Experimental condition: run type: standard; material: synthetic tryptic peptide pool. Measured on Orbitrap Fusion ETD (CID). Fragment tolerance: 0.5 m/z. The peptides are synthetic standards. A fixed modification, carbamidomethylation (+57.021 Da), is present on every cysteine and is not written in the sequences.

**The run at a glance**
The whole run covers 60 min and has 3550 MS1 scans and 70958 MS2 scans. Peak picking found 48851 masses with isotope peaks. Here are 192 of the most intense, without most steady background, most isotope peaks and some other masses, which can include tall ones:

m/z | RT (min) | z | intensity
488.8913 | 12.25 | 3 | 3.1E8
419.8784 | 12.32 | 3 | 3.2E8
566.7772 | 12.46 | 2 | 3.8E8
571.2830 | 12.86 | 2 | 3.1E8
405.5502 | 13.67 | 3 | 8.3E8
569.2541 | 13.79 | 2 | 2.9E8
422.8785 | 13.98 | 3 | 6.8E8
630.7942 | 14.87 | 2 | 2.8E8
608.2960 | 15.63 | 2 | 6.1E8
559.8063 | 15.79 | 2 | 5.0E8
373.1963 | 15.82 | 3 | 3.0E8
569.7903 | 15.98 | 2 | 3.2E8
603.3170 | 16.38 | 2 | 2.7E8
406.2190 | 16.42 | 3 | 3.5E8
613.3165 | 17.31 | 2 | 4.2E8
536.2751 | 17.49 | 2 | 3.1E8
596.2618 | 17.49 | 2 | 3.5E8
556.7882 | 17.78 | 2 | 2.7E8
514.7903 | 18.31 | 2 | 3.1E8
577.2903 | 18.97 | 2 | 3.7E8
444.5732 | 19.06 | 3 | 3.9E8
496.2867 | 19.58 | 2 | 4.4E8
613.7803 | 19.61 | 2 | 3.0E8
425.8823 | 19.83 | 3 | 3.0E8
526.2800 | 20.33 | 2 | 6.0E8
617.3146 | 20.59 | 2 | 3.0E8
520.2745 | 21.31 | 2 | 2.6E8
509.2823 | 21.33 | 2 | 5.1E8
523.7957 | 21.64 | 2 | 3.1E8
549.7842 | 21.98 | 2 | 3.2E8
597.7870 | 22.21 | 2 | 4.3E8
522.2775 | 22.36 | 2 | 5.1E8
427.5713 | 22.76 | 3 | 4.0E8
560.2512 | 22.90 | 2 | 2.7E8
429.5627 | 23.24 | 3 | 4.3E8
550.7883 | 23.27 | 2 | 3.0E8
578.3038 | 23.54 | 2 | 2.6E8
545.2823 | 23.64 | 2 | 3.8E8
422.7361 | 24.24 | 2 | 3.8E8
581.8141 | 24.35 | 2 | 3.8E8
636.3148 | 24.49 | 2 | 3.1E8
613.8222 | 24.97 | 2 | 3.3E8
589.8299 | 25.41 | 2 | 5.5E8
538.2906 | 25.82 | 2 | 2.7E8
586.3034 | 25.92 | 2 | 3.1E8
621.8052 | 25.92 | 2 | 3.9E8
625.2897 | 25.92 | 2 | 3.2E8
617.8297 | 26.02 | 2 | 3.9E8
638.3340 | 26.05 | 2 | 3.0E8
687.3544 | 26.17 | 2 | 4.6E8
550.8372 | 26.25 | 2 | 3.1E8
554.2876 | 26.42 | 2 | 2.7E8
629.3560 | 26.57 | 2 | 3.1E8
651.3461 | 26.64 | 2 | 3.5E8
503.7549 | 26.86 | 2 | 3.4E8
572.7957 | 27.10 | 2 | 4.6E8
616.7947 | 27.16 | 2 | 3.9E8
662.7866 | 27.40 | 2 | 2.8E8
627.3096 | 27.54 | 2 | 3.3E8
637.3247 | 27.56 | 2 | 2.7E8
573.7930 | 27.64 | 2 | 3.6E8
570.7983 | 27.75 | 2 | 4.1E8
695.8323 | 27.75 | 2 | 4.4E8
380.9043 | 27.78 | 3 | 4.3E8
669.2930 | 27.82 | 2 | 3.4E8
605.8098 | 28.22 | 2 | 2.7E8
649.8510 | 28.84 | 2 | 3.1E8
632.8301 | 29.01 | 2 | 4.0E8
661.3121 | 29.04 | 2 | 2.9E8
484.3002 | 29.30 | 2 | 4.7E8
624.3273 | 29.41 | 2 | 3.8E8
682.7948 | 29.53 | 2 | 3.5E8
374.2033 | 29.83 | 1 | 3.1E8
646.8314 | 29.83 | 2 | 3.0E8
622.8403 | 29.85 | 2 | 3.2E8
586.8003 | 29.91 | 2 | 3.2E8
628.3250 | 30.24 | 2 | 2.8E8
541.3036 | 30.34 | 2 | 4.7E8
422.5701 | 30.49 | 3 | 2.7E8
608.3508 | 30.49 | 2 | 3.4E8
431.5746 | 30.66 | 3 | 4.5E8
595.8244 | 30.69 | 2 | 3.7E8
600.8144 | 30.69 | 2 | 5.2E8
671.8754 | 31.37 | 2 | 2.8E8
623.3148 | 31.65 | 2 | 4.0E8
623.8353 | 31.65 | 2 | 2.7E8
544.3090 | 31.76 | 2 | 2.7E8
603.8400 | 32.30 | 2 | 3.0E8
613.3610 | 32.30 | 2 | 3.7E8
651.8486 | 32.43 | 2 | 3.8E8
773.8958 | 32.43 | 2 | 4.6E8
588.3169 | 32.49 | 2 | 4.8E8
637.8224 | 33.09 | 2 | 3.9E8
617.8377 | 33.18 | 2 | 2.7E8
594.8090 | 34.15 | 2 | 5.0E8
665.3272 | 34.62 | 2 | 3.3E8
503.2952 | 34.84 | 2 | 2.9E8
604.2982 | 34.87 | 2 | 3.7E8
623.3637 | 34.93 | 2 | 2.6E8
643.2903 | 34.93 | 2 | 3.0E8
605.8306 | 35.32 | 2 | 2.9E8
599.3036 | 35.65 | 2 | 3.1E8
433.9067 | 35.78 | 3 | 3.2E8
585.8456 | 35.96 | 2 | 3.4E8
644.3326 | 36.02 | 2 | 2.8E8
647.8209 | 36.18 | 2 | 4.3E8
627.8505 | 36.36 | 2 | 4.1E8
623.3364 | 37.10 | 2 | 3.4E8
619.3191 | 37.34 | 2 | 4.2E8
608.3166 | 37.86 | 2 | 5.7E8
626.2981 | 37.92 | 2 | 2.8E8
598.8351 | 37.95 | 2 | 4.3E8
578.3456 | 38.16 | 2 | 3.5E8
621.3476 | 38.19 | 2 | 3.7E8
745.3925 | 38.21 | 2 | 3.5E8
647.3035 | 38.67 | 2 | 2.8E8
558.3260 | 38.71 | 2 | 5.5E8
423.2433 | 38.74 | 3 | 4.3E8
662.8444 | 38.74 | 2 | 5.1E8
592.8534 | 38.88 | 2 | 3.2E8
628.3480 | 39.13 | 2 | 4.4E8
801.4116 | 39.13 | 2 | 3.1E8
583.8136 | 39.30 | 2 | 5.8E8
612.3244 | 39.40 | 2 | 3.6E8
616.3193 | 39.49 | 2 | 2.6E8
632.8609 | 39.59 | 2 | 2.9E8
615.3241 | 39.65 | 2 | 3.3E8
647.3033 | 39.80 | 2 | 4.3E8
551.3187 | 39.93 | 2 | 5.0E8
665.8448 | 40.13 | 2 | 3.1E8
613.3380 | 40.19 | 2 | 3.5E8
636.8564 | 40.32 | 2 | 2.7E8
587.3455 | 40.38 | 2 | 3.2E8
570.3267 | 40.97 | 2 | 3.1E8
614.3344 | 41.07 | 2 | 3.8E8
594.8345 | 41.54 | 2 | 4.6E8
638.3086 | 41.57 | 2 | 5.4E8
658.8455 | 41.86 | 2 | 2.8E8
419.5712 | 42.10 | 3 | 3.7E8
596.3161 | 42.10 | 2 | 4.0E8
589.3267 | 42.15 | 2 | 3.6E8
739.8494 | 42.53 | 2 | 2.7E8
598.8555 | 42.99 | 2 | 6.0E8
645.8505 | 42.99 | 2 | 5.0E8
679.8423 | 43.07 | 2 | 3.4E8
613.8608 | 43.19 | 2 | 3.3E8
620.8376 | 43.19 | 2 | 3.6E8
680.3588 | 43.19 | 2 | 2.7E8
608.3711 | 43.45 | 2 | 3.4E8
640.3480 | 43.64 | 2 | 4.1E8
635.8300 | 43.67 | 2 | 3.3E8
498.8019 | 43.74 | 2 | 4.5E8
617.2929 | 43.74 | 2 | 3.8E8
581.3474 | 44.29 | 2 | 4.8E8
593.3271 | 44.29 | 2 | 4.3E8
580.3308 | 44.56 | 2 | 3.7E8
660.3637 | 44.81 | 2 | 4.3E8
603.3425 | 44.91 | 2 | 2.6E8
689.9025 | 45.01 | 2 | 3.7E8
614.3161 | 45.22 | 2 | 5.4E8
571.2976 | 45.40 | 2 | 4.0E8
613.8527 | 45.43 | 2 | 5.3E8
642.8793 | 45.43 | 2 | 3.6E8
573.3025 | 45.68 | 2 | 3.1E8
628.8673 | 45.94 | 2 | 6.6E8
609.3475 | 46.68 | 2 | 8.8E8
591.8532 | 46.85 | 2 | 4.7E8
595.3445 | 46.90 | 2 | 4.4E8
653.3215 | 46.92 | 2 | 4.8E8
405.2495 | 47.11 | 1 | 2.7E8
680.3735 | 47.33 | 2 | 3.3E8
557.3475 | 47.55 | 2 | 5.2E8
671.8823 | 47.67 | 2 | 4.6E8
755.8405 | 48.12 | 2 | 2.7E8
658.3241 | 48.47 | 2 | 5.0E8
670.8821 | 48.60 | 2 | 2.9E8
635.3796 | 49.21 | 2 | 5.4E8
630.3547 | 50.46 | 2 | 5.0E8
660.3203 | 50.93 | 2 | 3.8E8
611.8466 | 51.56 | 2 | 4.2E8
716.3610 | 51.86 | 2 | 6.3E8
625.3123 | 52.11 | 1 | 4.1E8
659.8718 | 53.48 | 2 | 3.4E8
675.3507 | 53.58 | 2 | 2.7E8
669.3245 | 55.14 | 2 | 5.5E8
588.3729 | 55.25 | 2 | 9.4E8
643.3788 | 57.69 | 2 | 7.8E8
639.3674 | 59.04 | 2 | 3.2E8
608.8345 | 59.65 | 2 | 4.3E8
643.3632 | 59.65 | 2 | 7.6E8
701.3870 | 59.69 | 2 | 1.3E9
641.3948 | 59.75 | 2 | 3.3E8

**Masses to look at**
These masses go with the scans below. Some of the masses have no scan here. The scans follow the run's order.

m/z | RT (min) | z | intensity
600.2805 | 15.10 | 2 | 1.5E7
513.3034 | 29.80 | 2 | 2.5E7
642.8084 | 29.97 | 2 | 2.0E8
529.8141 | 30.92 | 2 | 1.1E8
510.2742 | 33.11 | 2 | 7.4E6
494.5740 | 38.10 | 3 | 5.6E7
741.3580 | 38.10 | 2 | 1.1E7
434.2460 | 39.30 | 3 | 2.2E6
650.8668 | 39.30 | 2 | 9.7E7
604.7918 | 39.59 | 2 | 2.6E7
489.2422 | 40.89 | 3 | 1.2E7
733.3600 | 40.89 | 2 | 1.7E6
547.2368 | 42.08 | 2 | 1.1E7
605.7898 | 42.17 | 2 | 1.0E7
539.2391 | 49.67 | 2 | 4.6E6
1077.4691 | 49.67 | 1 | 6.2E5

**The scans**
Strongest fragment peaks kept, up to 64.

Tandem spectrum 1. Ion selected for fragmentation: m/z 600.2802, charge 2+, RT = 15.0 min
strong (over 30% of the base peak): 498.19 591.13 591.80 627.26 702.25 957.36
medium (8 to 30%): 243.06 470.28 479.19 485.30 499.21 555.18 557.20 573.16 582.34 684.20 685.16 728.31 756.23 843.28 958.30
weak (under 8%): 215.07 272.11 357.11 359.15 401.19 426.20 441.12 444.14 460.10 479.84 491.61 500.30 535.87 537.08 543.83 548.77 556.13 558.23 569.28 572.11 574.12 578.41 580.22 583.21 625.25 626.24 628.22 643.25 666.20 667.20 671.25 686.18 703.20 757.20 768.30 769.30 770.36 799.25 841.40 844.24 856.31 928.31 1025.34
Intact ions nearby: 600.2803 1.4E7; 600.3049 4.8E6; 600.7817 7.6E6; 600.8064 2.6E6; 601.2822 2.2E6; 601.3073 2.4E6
Call: LENSEEPPER
Certainty: near certain, 99%
Fragment ions:
401.19 → y3
498.19 → y4
627.26 → y5
756.23 → y6
843.28 → y7
957.36 → y8
479.19 → y8(2+)
243.06 → b2
357.11 → b3
444.14 → b4
573.16 → b5
702.25 → b6
799.25 → b7
1025.34 → b9
470.28 → y8-H2O(2+)
426.20 → b4-H2O
555.18 → b5-H2O
684.20 → b6-H2O
685.16 → b6-NH3
215.07 → a2
591.13 → precursor-H2O(2+)
499.21 → y4 iso1
574.12 → b5 iso1
628.22 → y5 iso1
686.18 → b6-NH3 iso1
703.20 → b6 iso1
757.20 → y6 iso1
844.24 → y7 iso1
958.30 → y8 iso1

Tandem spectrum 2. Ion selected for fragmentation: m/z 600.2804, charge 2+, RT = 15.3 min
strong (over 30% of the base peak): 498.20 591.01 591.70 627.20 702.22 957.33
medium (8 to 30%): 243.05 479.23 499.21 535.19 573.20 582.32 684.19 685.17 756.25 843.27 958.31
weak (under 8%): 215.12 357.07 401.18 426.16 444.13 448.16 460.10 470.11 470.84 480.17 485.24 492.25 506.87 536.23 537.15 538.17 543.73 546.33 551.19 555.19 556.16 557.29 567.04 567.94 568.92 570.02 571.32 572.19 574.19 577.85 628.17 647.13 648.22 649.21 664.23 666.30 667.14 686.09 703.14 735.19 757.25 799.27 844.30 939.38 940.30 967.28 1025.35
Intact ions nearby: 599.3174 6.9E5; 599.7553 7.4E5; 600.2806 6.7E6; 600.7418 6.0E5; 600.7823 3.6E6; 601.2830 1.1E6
Same precursor as scan 1 and at about the same time. Shared peaks include scan 1's b9, y3, y4, y5, y6, y7, y8 and y8(2+).
Call: LENSEEPPER
Certainty: near certain, 99%
Fragment ions:
401.18 → y3
498.20 → y4
627.20 → y5
756.25 → y6
843.27 → y7
957.33 → y8
479.23 → y8(2+)
543.73 → y9(2+)
243.05 → b2
357.07 → b3
444.13 → b4
573.20 → b5
702.22 → b6
799.27 → b7
1025.35 → b9
939.38 → y8-H2O
426.16 → b4-H2O
555.19 → b5-H2O
684.19 → b6-H2O
215.12 → a2
535.19 → y9-H2O(2+) or y9-NH3(2+)
591.01 → precursor-H2O(2+)
499.21 → y4 iso1
574.19 → b5 iso1
628.17 → y5 iso1
703.14 → b6 iso1
757.25 → y6 iso1
844.30 → y7 iso1
958.31 → y8 iso1

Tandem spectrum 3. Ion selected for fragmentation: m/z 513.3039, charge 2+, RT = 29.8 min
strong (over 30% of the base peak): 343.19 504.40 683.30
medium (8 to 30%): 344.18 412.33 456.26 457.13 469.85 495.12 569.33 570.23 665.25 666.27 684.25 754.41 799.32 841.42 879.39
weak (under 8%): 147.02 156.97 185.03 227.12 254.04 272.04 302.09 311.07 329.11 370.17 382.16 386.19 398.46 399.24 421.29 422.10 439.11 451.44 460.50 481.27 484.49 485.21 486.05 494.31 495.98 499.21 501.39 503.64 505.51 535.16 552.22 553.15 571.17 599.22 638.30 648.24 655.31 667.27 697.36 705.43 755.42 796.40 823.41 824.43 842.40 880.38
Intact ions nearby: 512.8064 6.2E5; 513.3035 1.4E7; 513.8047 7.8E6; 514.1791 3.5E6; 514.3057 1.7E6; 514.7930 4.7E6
Call: SPSGQLIPVK
Certainty: near certain, 99%
Fragment ions:
147.02 → y1
343.19 → y3
456.26 → y4
569.33 → y5
697.36 → y6
754.41 → y7
841.42 → y8
469.85 → y9(2+)
185.03 → b2
272.04 → b3
329.11 → b4
570.23 → b6
683.30 → b7
879.39 → b9
823.41 → y8-H2O
412.33 → y8-H2O(2+)
254.04 → b3-H2O
311.07 → b4-H2O
439.11 → b5-H2O
665.25 → b7-H2O
156.97 → a2
655.31 → a7
504.40 → precursor-H2O(2+)
571.17 → b6 iso1
684.25 → b7 iso1
755.42 → y7 iso1
842.40 → y8 iso1
880.38 → b9 iso1

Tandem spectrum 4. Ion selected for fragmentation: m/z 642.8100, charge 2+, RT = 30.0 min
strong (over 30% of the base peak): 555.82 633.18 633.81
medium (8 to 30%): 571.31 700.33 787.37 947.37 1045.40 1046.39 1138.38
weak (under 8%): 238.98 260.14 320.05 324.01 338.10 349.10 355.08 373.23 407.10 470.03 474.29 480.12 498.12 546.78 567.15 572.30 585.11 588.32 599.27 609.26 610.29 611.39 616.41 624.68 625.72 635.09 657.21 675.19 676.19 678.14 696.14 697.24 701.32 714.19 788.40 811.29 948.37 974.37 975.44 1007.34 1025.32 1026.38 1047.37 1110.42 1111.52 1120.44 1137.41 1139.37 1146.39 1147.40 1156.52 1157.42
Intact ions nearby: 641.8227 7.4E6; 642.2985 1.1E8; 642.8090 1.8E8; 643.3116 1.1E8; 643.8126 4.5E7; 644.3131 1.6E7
Call: SSYCSEPTLLK
Certainty: near certain, 99%
Fragment ions:
260.14 → y2
373.23 → y3
571.31 → y5
700.33 → y6
787.37 → y7
947.37 → y8
555.82 → y9(2+)
599.27 → y10(2+)
498.12 → b4
585.11 → b5
714.19 → b6
1025.32 → b9
1138.38 → b10
320.05 → b3-H2O
480.12 → b4-H2O
696.14 → b6-H2O
1120.44 → b10-H2O
633.81 → precursor-H2O(2+)
572.30 → y5 iso1
697.24 → b6-H2O iso1
701.32 → y6 iso1
788.40 → y7 iso1
948.37 → y8 iso1
1026.38 → b9 iso1
1139.37 → b10 iso1

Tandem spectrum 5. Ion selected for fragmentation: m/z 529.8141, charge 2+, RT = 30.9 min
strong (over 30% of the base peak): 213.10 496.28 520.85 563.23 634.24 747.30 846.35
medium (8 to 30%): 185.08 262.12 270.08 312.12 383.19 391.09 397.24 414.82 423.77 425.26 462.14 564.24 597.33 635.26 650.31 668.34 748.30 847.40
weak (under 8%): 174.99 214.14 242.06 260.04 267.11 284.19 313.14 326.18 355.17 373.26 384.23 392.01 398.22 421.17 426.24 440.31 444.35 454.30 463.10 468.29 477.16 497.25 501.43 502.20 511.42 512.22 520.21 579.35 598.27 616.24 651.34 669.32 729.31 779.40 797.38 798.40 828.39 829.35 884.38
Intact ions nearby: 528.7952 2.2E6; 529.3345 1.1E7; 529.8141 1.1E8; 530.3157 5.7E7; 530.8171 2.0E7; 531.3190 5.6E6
Call: LVVLATAESR
Certainty: near certain, 99%
Fragment ions:
262.12 → y2
391.09 → y3
462.14 → y4
563.23 → y5
634.24 → y6
747.30 → y7
846.35 → y8
423.77 → y8(2+)
213.10 → b2
312.12 → b3
425.26 → b4
496.28 → b5
597.33 → b6
668.34 → b7
797.38 → b8
884.38 → b9
616.24 → y6-H2O
729.31 → y7-H2O
828.39 → y8-H2O
414.82 → y8-H2O(2+)
579.35 → b6-H2O
650.31 → b7-H2O
779.40 → b8-H2O
185.08 → a2
284.19 → a3
397.24 → a4
468.29 → a5
520.85 → precursor-H2O(2+)
392.01 → y3 iso1
426.24 → b4 iso1
463.10 → y4 iso1
497.25 → b5 iso1
564.24 → y5 iso1
598.27 → b6 iso1
635.26 → y6 iso1
669.32 → b7 iso1
748.30 → y7 iso1
798.40 → b8 iso1
847.40 → y8 iso1

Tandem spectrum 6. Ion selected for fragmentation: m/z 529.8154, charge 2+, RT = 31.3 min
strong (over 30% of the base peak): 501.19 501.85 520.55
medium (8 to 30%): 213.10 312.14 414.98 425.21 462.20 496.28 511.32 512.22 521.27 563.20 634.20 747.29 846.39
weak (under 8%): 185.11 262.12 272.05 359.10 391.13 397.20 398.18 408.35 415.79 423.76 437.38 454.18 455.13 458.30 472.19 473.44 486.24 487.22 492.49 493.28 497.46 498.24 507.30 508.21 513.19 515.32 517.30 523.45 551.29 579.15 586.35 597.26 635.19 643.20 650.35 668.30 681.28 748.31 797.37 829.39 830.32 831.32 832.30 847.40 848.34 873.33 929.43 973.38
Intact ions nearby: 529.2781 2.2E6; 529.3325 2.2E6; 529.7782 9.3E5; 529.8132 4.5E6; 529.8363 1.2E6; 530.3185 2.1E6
Same precursor as scan 5 and at about the same time. Shared peaks include that scan's b8, y2, y3, y4, y5, y6, y7 and y8.
Call: LVVLATAESR
Certainty: near certain, 99%
Fragment ions:
262.12 → y2
391.13 → y3
462.20 → y4
563.20 → y5
634.20 → y6
747.29 → y7
846.39 → y8
213.10 → b2
312.14 → b3
425.21 → b4
496.28 → b5
597.26 → b6
668.30 → b7
797.37 → b8
829.39 → y8-NH3
650.35 → b7-H2O
185.11 → a2
397.20 → a4
520.55 → precursor-H2O(2+)
497.46 → b5 iso1
635.19 → y6 iso1
748.31 → y7 iso1
847.40 → y8 iso1

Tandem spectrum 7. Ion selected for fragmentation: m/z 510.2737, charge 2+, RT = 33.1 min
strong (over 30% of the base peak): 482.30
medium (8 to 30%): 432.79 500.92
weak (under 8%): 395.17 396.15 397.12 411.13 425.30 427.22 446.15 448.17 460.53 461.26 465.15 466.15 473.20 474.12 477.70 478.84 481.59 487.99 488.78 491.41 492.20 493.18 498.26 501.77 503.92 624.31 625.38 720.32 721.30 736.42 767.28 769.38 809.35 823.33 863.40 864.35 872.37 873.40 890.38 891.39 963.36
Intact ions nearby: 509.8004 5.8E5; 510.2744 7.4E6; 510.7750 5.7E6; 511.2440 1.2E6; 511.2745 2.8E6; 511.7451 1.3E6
Call: no reliable match

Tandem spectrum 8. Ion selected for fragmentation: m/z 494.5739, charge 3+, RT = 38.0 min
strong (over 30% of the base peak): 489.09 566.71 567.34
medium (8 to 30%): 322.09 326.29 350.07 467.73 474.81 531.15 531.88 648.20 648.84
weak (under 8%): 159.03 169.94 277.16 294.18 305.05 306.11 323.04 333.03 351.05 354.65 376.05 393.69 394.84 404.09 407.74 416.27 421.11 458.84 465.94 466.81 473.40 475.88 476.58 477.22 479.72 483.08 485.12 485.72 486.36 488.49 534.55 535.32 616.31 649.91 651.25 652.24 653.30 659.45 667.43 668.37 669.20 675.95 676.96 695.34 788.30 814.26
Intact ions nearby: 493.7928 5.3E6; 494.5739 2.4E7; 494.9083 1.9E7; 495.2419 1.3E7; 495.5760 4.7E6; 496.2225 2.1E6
Call: WYAICHPLM(ox)FK
Certainty: near certain, 99%
Fragment ions:
651.25 → y5
326.29 → y5(2+)
474.81 → y7(2+)
531.15 → y8(2+)
566.71 → y9(2+)
648.20 → y10(2+)
350.07 → b2
421.11 → b3
668.37 → b10(2+)
322.09 → a2
351.05 → b2 iso1
652.24 → y5 iso1

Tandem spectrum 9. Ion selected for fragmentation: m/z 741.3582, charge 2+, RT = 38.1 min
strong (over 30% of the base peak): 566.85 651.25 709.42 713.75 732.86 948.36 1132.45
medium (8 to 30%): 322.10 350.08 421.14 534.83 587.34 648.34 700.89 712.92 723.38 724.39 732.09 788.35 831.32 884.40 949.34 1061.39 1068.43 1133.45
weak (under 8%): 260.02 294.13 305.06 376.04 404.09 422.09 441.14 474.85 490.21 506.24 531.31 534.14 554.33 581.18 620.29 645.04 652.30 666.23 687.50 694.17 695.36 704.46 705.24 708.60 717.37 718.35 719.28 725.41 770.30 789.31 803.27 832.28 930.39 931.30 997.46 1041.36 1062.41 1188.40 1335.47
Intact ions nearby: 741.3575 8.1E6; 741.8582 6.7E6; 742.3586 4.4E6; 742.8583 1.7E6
The same neutral mass as scan 8, at another charge and at about the same time. The peaks in common include that scan's b2, b3, y5, y7(2+), y8(2+), y9(2+) and y10(2+).
Call: WYAICHPLM(ox)FK
Certainty: near certain, 99%
Fragment ions:
294.13 → y2
441.14 → y3
554.33 → y4
651.25 → y5
788.35 → y6
948.36 → y7
474.85 → y7(2+)
1061.39 → y8
531.31 → y8(2+)
1132.45 → y9
566.85 → y9(2+)
648.34 → y10(2+)
350.08 → b2
421.14 → b3
534.14 → b4
694.17 → b5
831.32 → b6
1041.36 → b8
1188.40 → b9
1335.47 → b10
770.30 → y6-H2O
930.39 → y7-H2O
931.30 → y7-NH3
404.09 → b3-NH3
322.10 → a2
506.24 → a4
666.23 → a5
803.27 → a6
732.09 → precursor-H2O(2+)
422.09 → b3 iso1
652.30 → y5 iso1
789.31 → y6 iso1
832.28 → b6 iso1
949.34 → y7 iso1
1062.41 → y8 iso1
1133.45 → y9 iso1

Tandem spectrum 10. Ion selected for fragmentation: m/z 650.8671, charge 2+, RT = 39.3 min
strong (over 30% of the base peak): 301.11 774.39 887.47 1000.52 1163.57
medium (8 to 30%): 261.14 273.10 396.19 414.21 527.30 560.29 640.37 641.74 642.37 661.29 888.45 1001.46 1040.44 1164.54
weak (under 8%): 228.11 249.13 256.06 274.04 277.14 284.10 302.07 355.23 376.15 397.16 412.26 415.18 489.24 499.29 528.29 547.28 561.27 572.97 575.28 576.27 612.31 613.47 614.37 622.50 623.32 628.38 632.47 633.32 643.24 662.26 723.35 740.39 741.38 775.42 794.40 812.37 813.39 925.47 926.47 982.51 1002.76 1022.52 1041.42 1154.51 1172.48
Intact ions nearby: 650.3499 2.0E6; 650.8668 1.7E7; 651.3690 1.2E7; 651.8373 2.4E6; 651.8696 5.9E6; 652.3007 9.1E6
Call: HYLLITAIDGGK
Certainty: near certain, 99%
Fragment ions:
261.14 → y3
376.15 → y4
489.24 → y5
560.29 → y6
661.29 → y7
774.39 → y8
887.47 → y9
1000.52 → y10
1163.57 → y11
301.11 → b2
414.21 → b3
527.30 → b4
640.37 → b5
741.38 → b6
812.37 → b7
925.47 → b8
1040.44 → b9
1154.51 → b11
396.19 → b3-H2O
723.35 → b6-H2O
794.40 → b7-H2O
273.10 → a2
499.29 → a4
612.31 → a5
641.74 → precursor-H2O(2+)
415.18 → b3 iso1
528.29 → b4 iso1
561.27 → y6 iso1
662.26 → y7 iso1
775.42 → y8 iso1
813.39 → b7 iso1
888.45 → y9 iso1
926.47 → b8 iso1
1001.46 → y10 iso1
1041.42 → b9 iso1
1164.54 → y11 iso1

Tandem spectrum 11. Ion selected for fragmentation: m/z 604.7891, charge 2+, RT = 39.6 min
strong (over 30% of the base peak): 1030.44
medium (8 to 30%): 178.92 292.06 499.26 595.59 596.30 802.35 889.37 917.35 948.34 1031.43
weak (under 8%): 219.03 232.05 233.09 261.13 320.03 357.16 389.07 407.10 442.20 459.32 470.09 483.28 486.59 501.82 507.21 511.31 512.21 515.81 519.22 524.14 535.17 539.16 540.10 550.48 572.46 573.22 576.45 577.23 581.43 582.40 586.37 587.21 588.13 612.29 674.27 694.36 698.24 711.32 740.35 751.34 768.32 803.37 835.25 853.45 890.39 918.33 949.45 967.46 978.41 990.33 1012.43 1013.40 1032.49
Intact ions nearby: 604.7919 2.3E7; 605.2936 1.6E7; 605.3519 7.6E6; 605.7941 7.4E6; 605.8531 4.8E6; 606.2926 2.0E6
Call: FILHYQDLC
Certainty: very likely, 90%
Fragment ions:
178.92 → y1
292.06 → y2
407.10 → y3
698.24 → y5
835.25 → y6
948.34 → y7
261.13 → b2
511.31 → b4
674.27 → b5
802.35 → b6
917.35 → b7
1030.44 → b8
357.16 → b3-NH3
1013.40 → b8-NH3
233.09 → a2
483.28 → a4
889.37 → a7
595.59 → precursor-H2O(2+)
512.21 → b4 iso1
803.37 → b6 iso1
918.33 → b7 iso1
949.45 → y7 iso1
1031.43 → b8 iso1

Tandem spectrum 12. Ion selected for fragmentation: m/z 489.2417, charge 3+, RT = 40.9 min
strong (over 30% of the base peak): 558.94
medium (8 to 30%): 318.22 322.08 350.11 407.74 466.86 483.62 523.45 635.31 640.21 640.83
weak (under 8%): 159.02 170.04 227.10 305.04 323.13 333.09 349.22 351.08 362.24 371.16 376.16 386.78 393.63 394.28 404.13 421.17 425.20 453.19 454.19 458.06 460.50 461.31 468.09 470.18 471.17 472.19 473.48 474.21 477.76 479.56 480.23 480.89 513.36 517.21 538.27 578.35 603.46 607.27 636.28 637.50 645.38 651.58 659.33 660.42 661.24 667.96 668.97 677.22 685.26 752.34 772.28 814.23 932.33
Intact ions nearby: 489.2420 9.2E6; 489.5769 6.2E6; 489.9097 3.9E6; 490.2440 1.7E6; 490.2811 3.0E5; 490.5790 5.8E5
Compared with scan 8, this peptide measures about 16.00 Da lighter. Recurring here: scan 8's b2 and b3. Shifted by that mass, divided by the ion's charge: that scan's b10(2+) to 660.42, y5 to 635.31, y5(2+) to 318.22, y7(2+) to 466.86, y8(2+) to 523.45.
Call: WYAICHPLMFK
Certainty: near certain, 99%
Fragment ions:
635.31 → y5
318.22 → y5(2+)
772.28 → y6
386.78 → y6(2+)
466.86 → y7(2+)
523.45 → y8(2+)
558.94 → y9(2+)
640.21 → y10(2+)
350.11 → b2
421.17 → b3
660.42 → b10(2+)
322.08 → a2
483.62 → precursor-H2O(3+)
351.08 → b2 iso1
636.28 → y5 iso1

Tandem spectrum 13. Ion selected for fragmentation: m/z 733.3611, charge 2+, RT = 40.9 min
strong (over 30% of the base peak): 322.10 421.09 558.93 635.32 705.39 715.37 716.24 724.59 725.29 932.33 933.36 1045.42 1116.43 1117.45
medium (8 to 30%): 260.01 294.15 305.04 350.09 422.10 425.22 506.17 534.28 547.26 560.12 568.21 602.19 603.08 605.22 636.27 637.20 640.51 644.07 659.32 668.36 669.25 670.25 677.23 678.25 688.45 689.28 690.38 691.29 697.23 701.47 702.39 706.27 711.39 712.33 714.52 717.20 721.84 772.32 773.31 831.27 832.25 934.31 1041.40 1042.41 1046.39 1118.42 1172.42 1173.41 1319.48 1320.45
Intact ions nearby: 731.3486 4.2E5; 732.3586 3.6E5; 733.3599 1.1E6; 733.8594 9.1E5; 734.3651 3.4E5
The same neutral mass as scan 12, at another charge and at about the same time. Shared peaks include scan 12's b2, b3, y5, y6, y9(2+) and y10(2+).
Call: WYAICHPLMFK
Certainty: near certain, 99%
Fragment ions:
294.15 → y2
425.22 → y3
635.32 → y5
772.32 → y6
932.33 → y7
1045.42 → y8
1116.43 → y9
558.93 → y9(2+)
640.51 → y10(2+)
350.09 → b2
421.09 → b3
534.28 → b4
831.27 → b6
1041.40 → b8
1172.42 → b9
1319.48 → b10
322.10 → a2
506.17 → a4
724.59 → precursor-H2O(2+)
725.29 → precursor-NH3(2+)
422.10 → b3 iso1
636.27 → y5 iso1
773.31 → y6 iso1
832.25 → b6 iso1
933.36 → y7 iso1
1042.41 → b8 iso1
1046.39 → y8 iso1
1117.45 → y9 iso1
1173.41 → b9 iso1
1320.45 → b10 iso1

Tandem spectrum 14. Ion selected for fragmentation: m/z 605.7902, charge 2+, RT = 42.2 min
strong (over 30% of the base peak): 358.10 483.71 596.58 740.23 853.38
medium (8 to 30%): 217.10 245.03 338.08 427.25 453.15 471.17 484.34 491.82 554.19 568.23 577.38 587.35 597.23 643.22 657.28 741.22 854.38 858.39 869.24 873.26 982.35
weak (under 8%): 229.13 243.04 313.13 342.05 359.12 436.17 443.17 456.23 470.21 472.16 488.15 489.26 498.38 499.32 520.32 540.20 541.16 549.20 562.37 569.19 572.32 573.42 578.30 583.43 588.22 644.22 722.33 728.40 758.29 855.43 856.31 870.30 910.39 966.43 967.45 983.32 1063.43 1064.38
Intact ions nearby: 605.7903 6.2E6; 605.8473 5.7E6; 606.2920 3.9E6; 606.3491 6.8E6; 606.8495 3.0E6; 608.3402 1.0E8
Call: LDLEWTDYR
Certainty: near certain, 99%
Fragment ions:
338.08 → y2
453.15 → y3
554.19 → y4
740.23 → y5
869.24 → y6
982.35 → y7
491.82 → y7(2+)
549.20 → y8(2+)
229.13 → b2
342.05 → b3
471.17 → b4
657.28 → b5
758.29 → b6
873.26 → b7
436.17 → y3-NH3
722.33 → y5-H2O
443.17 → a4
596.58 → precursor-H2O(2+)
472.16 → b4 iso1
741.22 → y5 iso1
870.30 → y6 iso1
983.32 → y7 iso1

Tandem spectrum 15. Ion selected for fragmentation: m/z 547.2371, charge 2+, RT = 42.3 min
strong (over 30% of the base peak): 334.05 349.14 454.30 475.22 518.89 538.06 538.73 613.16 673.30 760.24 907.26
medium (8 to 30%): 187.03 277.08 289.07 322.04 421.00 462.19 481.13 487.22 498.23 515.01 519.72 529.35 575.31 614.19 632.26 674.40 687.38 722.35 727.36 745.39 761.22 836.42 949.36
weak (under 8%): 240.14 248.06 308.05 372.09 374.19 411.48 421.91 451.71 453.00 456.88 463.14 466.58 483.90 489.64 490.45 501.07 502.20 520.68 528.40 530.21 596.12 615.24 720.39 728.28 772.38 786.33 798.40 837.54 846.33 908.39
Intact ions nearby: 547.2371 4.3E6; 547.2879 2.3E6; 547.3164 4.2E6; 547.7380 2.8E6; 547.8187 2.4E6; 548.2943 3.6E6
Call: DAFFDFM(ox)GK
Certainty: near certain, 99%
Fragment ions:
498.23 → y4
613.16 → y5
760.24 → y6
907.26 → y7
454.30 → y7(2+)
489.64 → y8(2+)
187.03 → b2
334.05 → b3
481.13 → b4
538.06 → precursor-H2O(2+)
614.19 → y5 iso1
761.22 → y6 iso1
908.39 → y7 iso1

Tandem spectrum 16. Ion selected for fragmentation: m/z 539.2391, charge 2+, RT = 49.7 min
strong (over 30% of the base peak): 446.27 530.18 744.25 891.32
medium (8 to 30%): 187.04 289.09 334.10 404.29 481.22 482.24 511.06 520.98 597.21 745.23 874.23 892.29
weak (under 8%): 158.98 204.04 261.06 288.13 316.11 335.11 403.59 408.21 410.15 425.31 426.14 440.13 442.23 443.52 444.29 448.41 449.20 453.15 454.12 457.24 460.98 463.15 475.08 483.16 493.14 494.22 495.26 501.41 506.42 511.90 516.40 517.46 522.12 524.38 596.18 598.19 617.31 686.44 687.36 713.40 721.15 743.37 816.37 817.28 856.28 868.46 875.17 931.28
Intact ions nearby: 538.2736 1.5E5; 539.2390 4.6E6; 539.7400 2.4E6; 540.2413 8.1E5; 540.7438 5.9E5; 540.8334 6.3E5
Compared with scan 15, the neutral mass is about 16.00 Da lighter. The peaks in common include that scan's b2, b3 and b4. Shifted by that mass, divided by the ion's charge: scan 15's y5 to 597.21, y6 to 744.25, y7 to 891.32, y7(2+) to 446.27.
Call: DAFFDFMGK
Certainty: near certain, 99%
Fragment ions:
204.04 → y2
335.11 → y3
597.21 → y5
744.25 → y6
891.32 → y7
446.27 → y7(2+)
187.04 → b2
334.10 → b3
481.22 → b4
596.18 → b5
743.37 → b6
874.23 → b7
931.28 → b8
316.11 → b3-H2O
463.15 → b4-H2O
856.28 → b7-H2O
158.98 → a2
453.15 → a4
530.18 → precursor-H2O(2+)
598.19 → y5 iso1
745.23 → y6 iso1
875.17 → b7 iso1
892.29 → y7 iso1

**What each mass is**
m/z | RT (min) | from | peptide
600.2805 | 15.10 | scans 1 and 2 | LENSEEPPER
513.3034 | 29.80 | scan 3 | SPSGQLIPVK
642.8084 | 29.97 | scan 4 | SSYCSEPTLLK
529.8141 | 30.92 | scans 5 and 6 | LVVLATAESR
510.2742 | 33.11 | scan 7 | unknown
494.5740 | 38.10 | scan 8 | WYAICHPLM(ox)FK
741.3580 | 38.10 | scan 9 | WYAICHPLM(ox)FK
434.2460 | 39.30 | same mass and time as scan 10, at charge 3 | HYLLITAIDGGK
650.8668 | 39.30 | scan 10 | HYLLITAIDGGK
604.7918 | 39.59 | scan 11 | FILHYQDLC
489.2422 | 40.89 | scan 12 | WYAICHPLMFK
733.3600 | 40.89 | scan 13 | WYAICHPLMFK
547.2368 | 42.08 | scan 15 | DAFFDFM(ox)GK
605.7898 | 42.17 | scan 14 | LDLEWTDYR
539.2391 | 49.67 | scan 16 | DAFFDFMGK
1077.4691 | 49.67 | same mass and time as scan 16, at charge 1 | DAFFDFMGK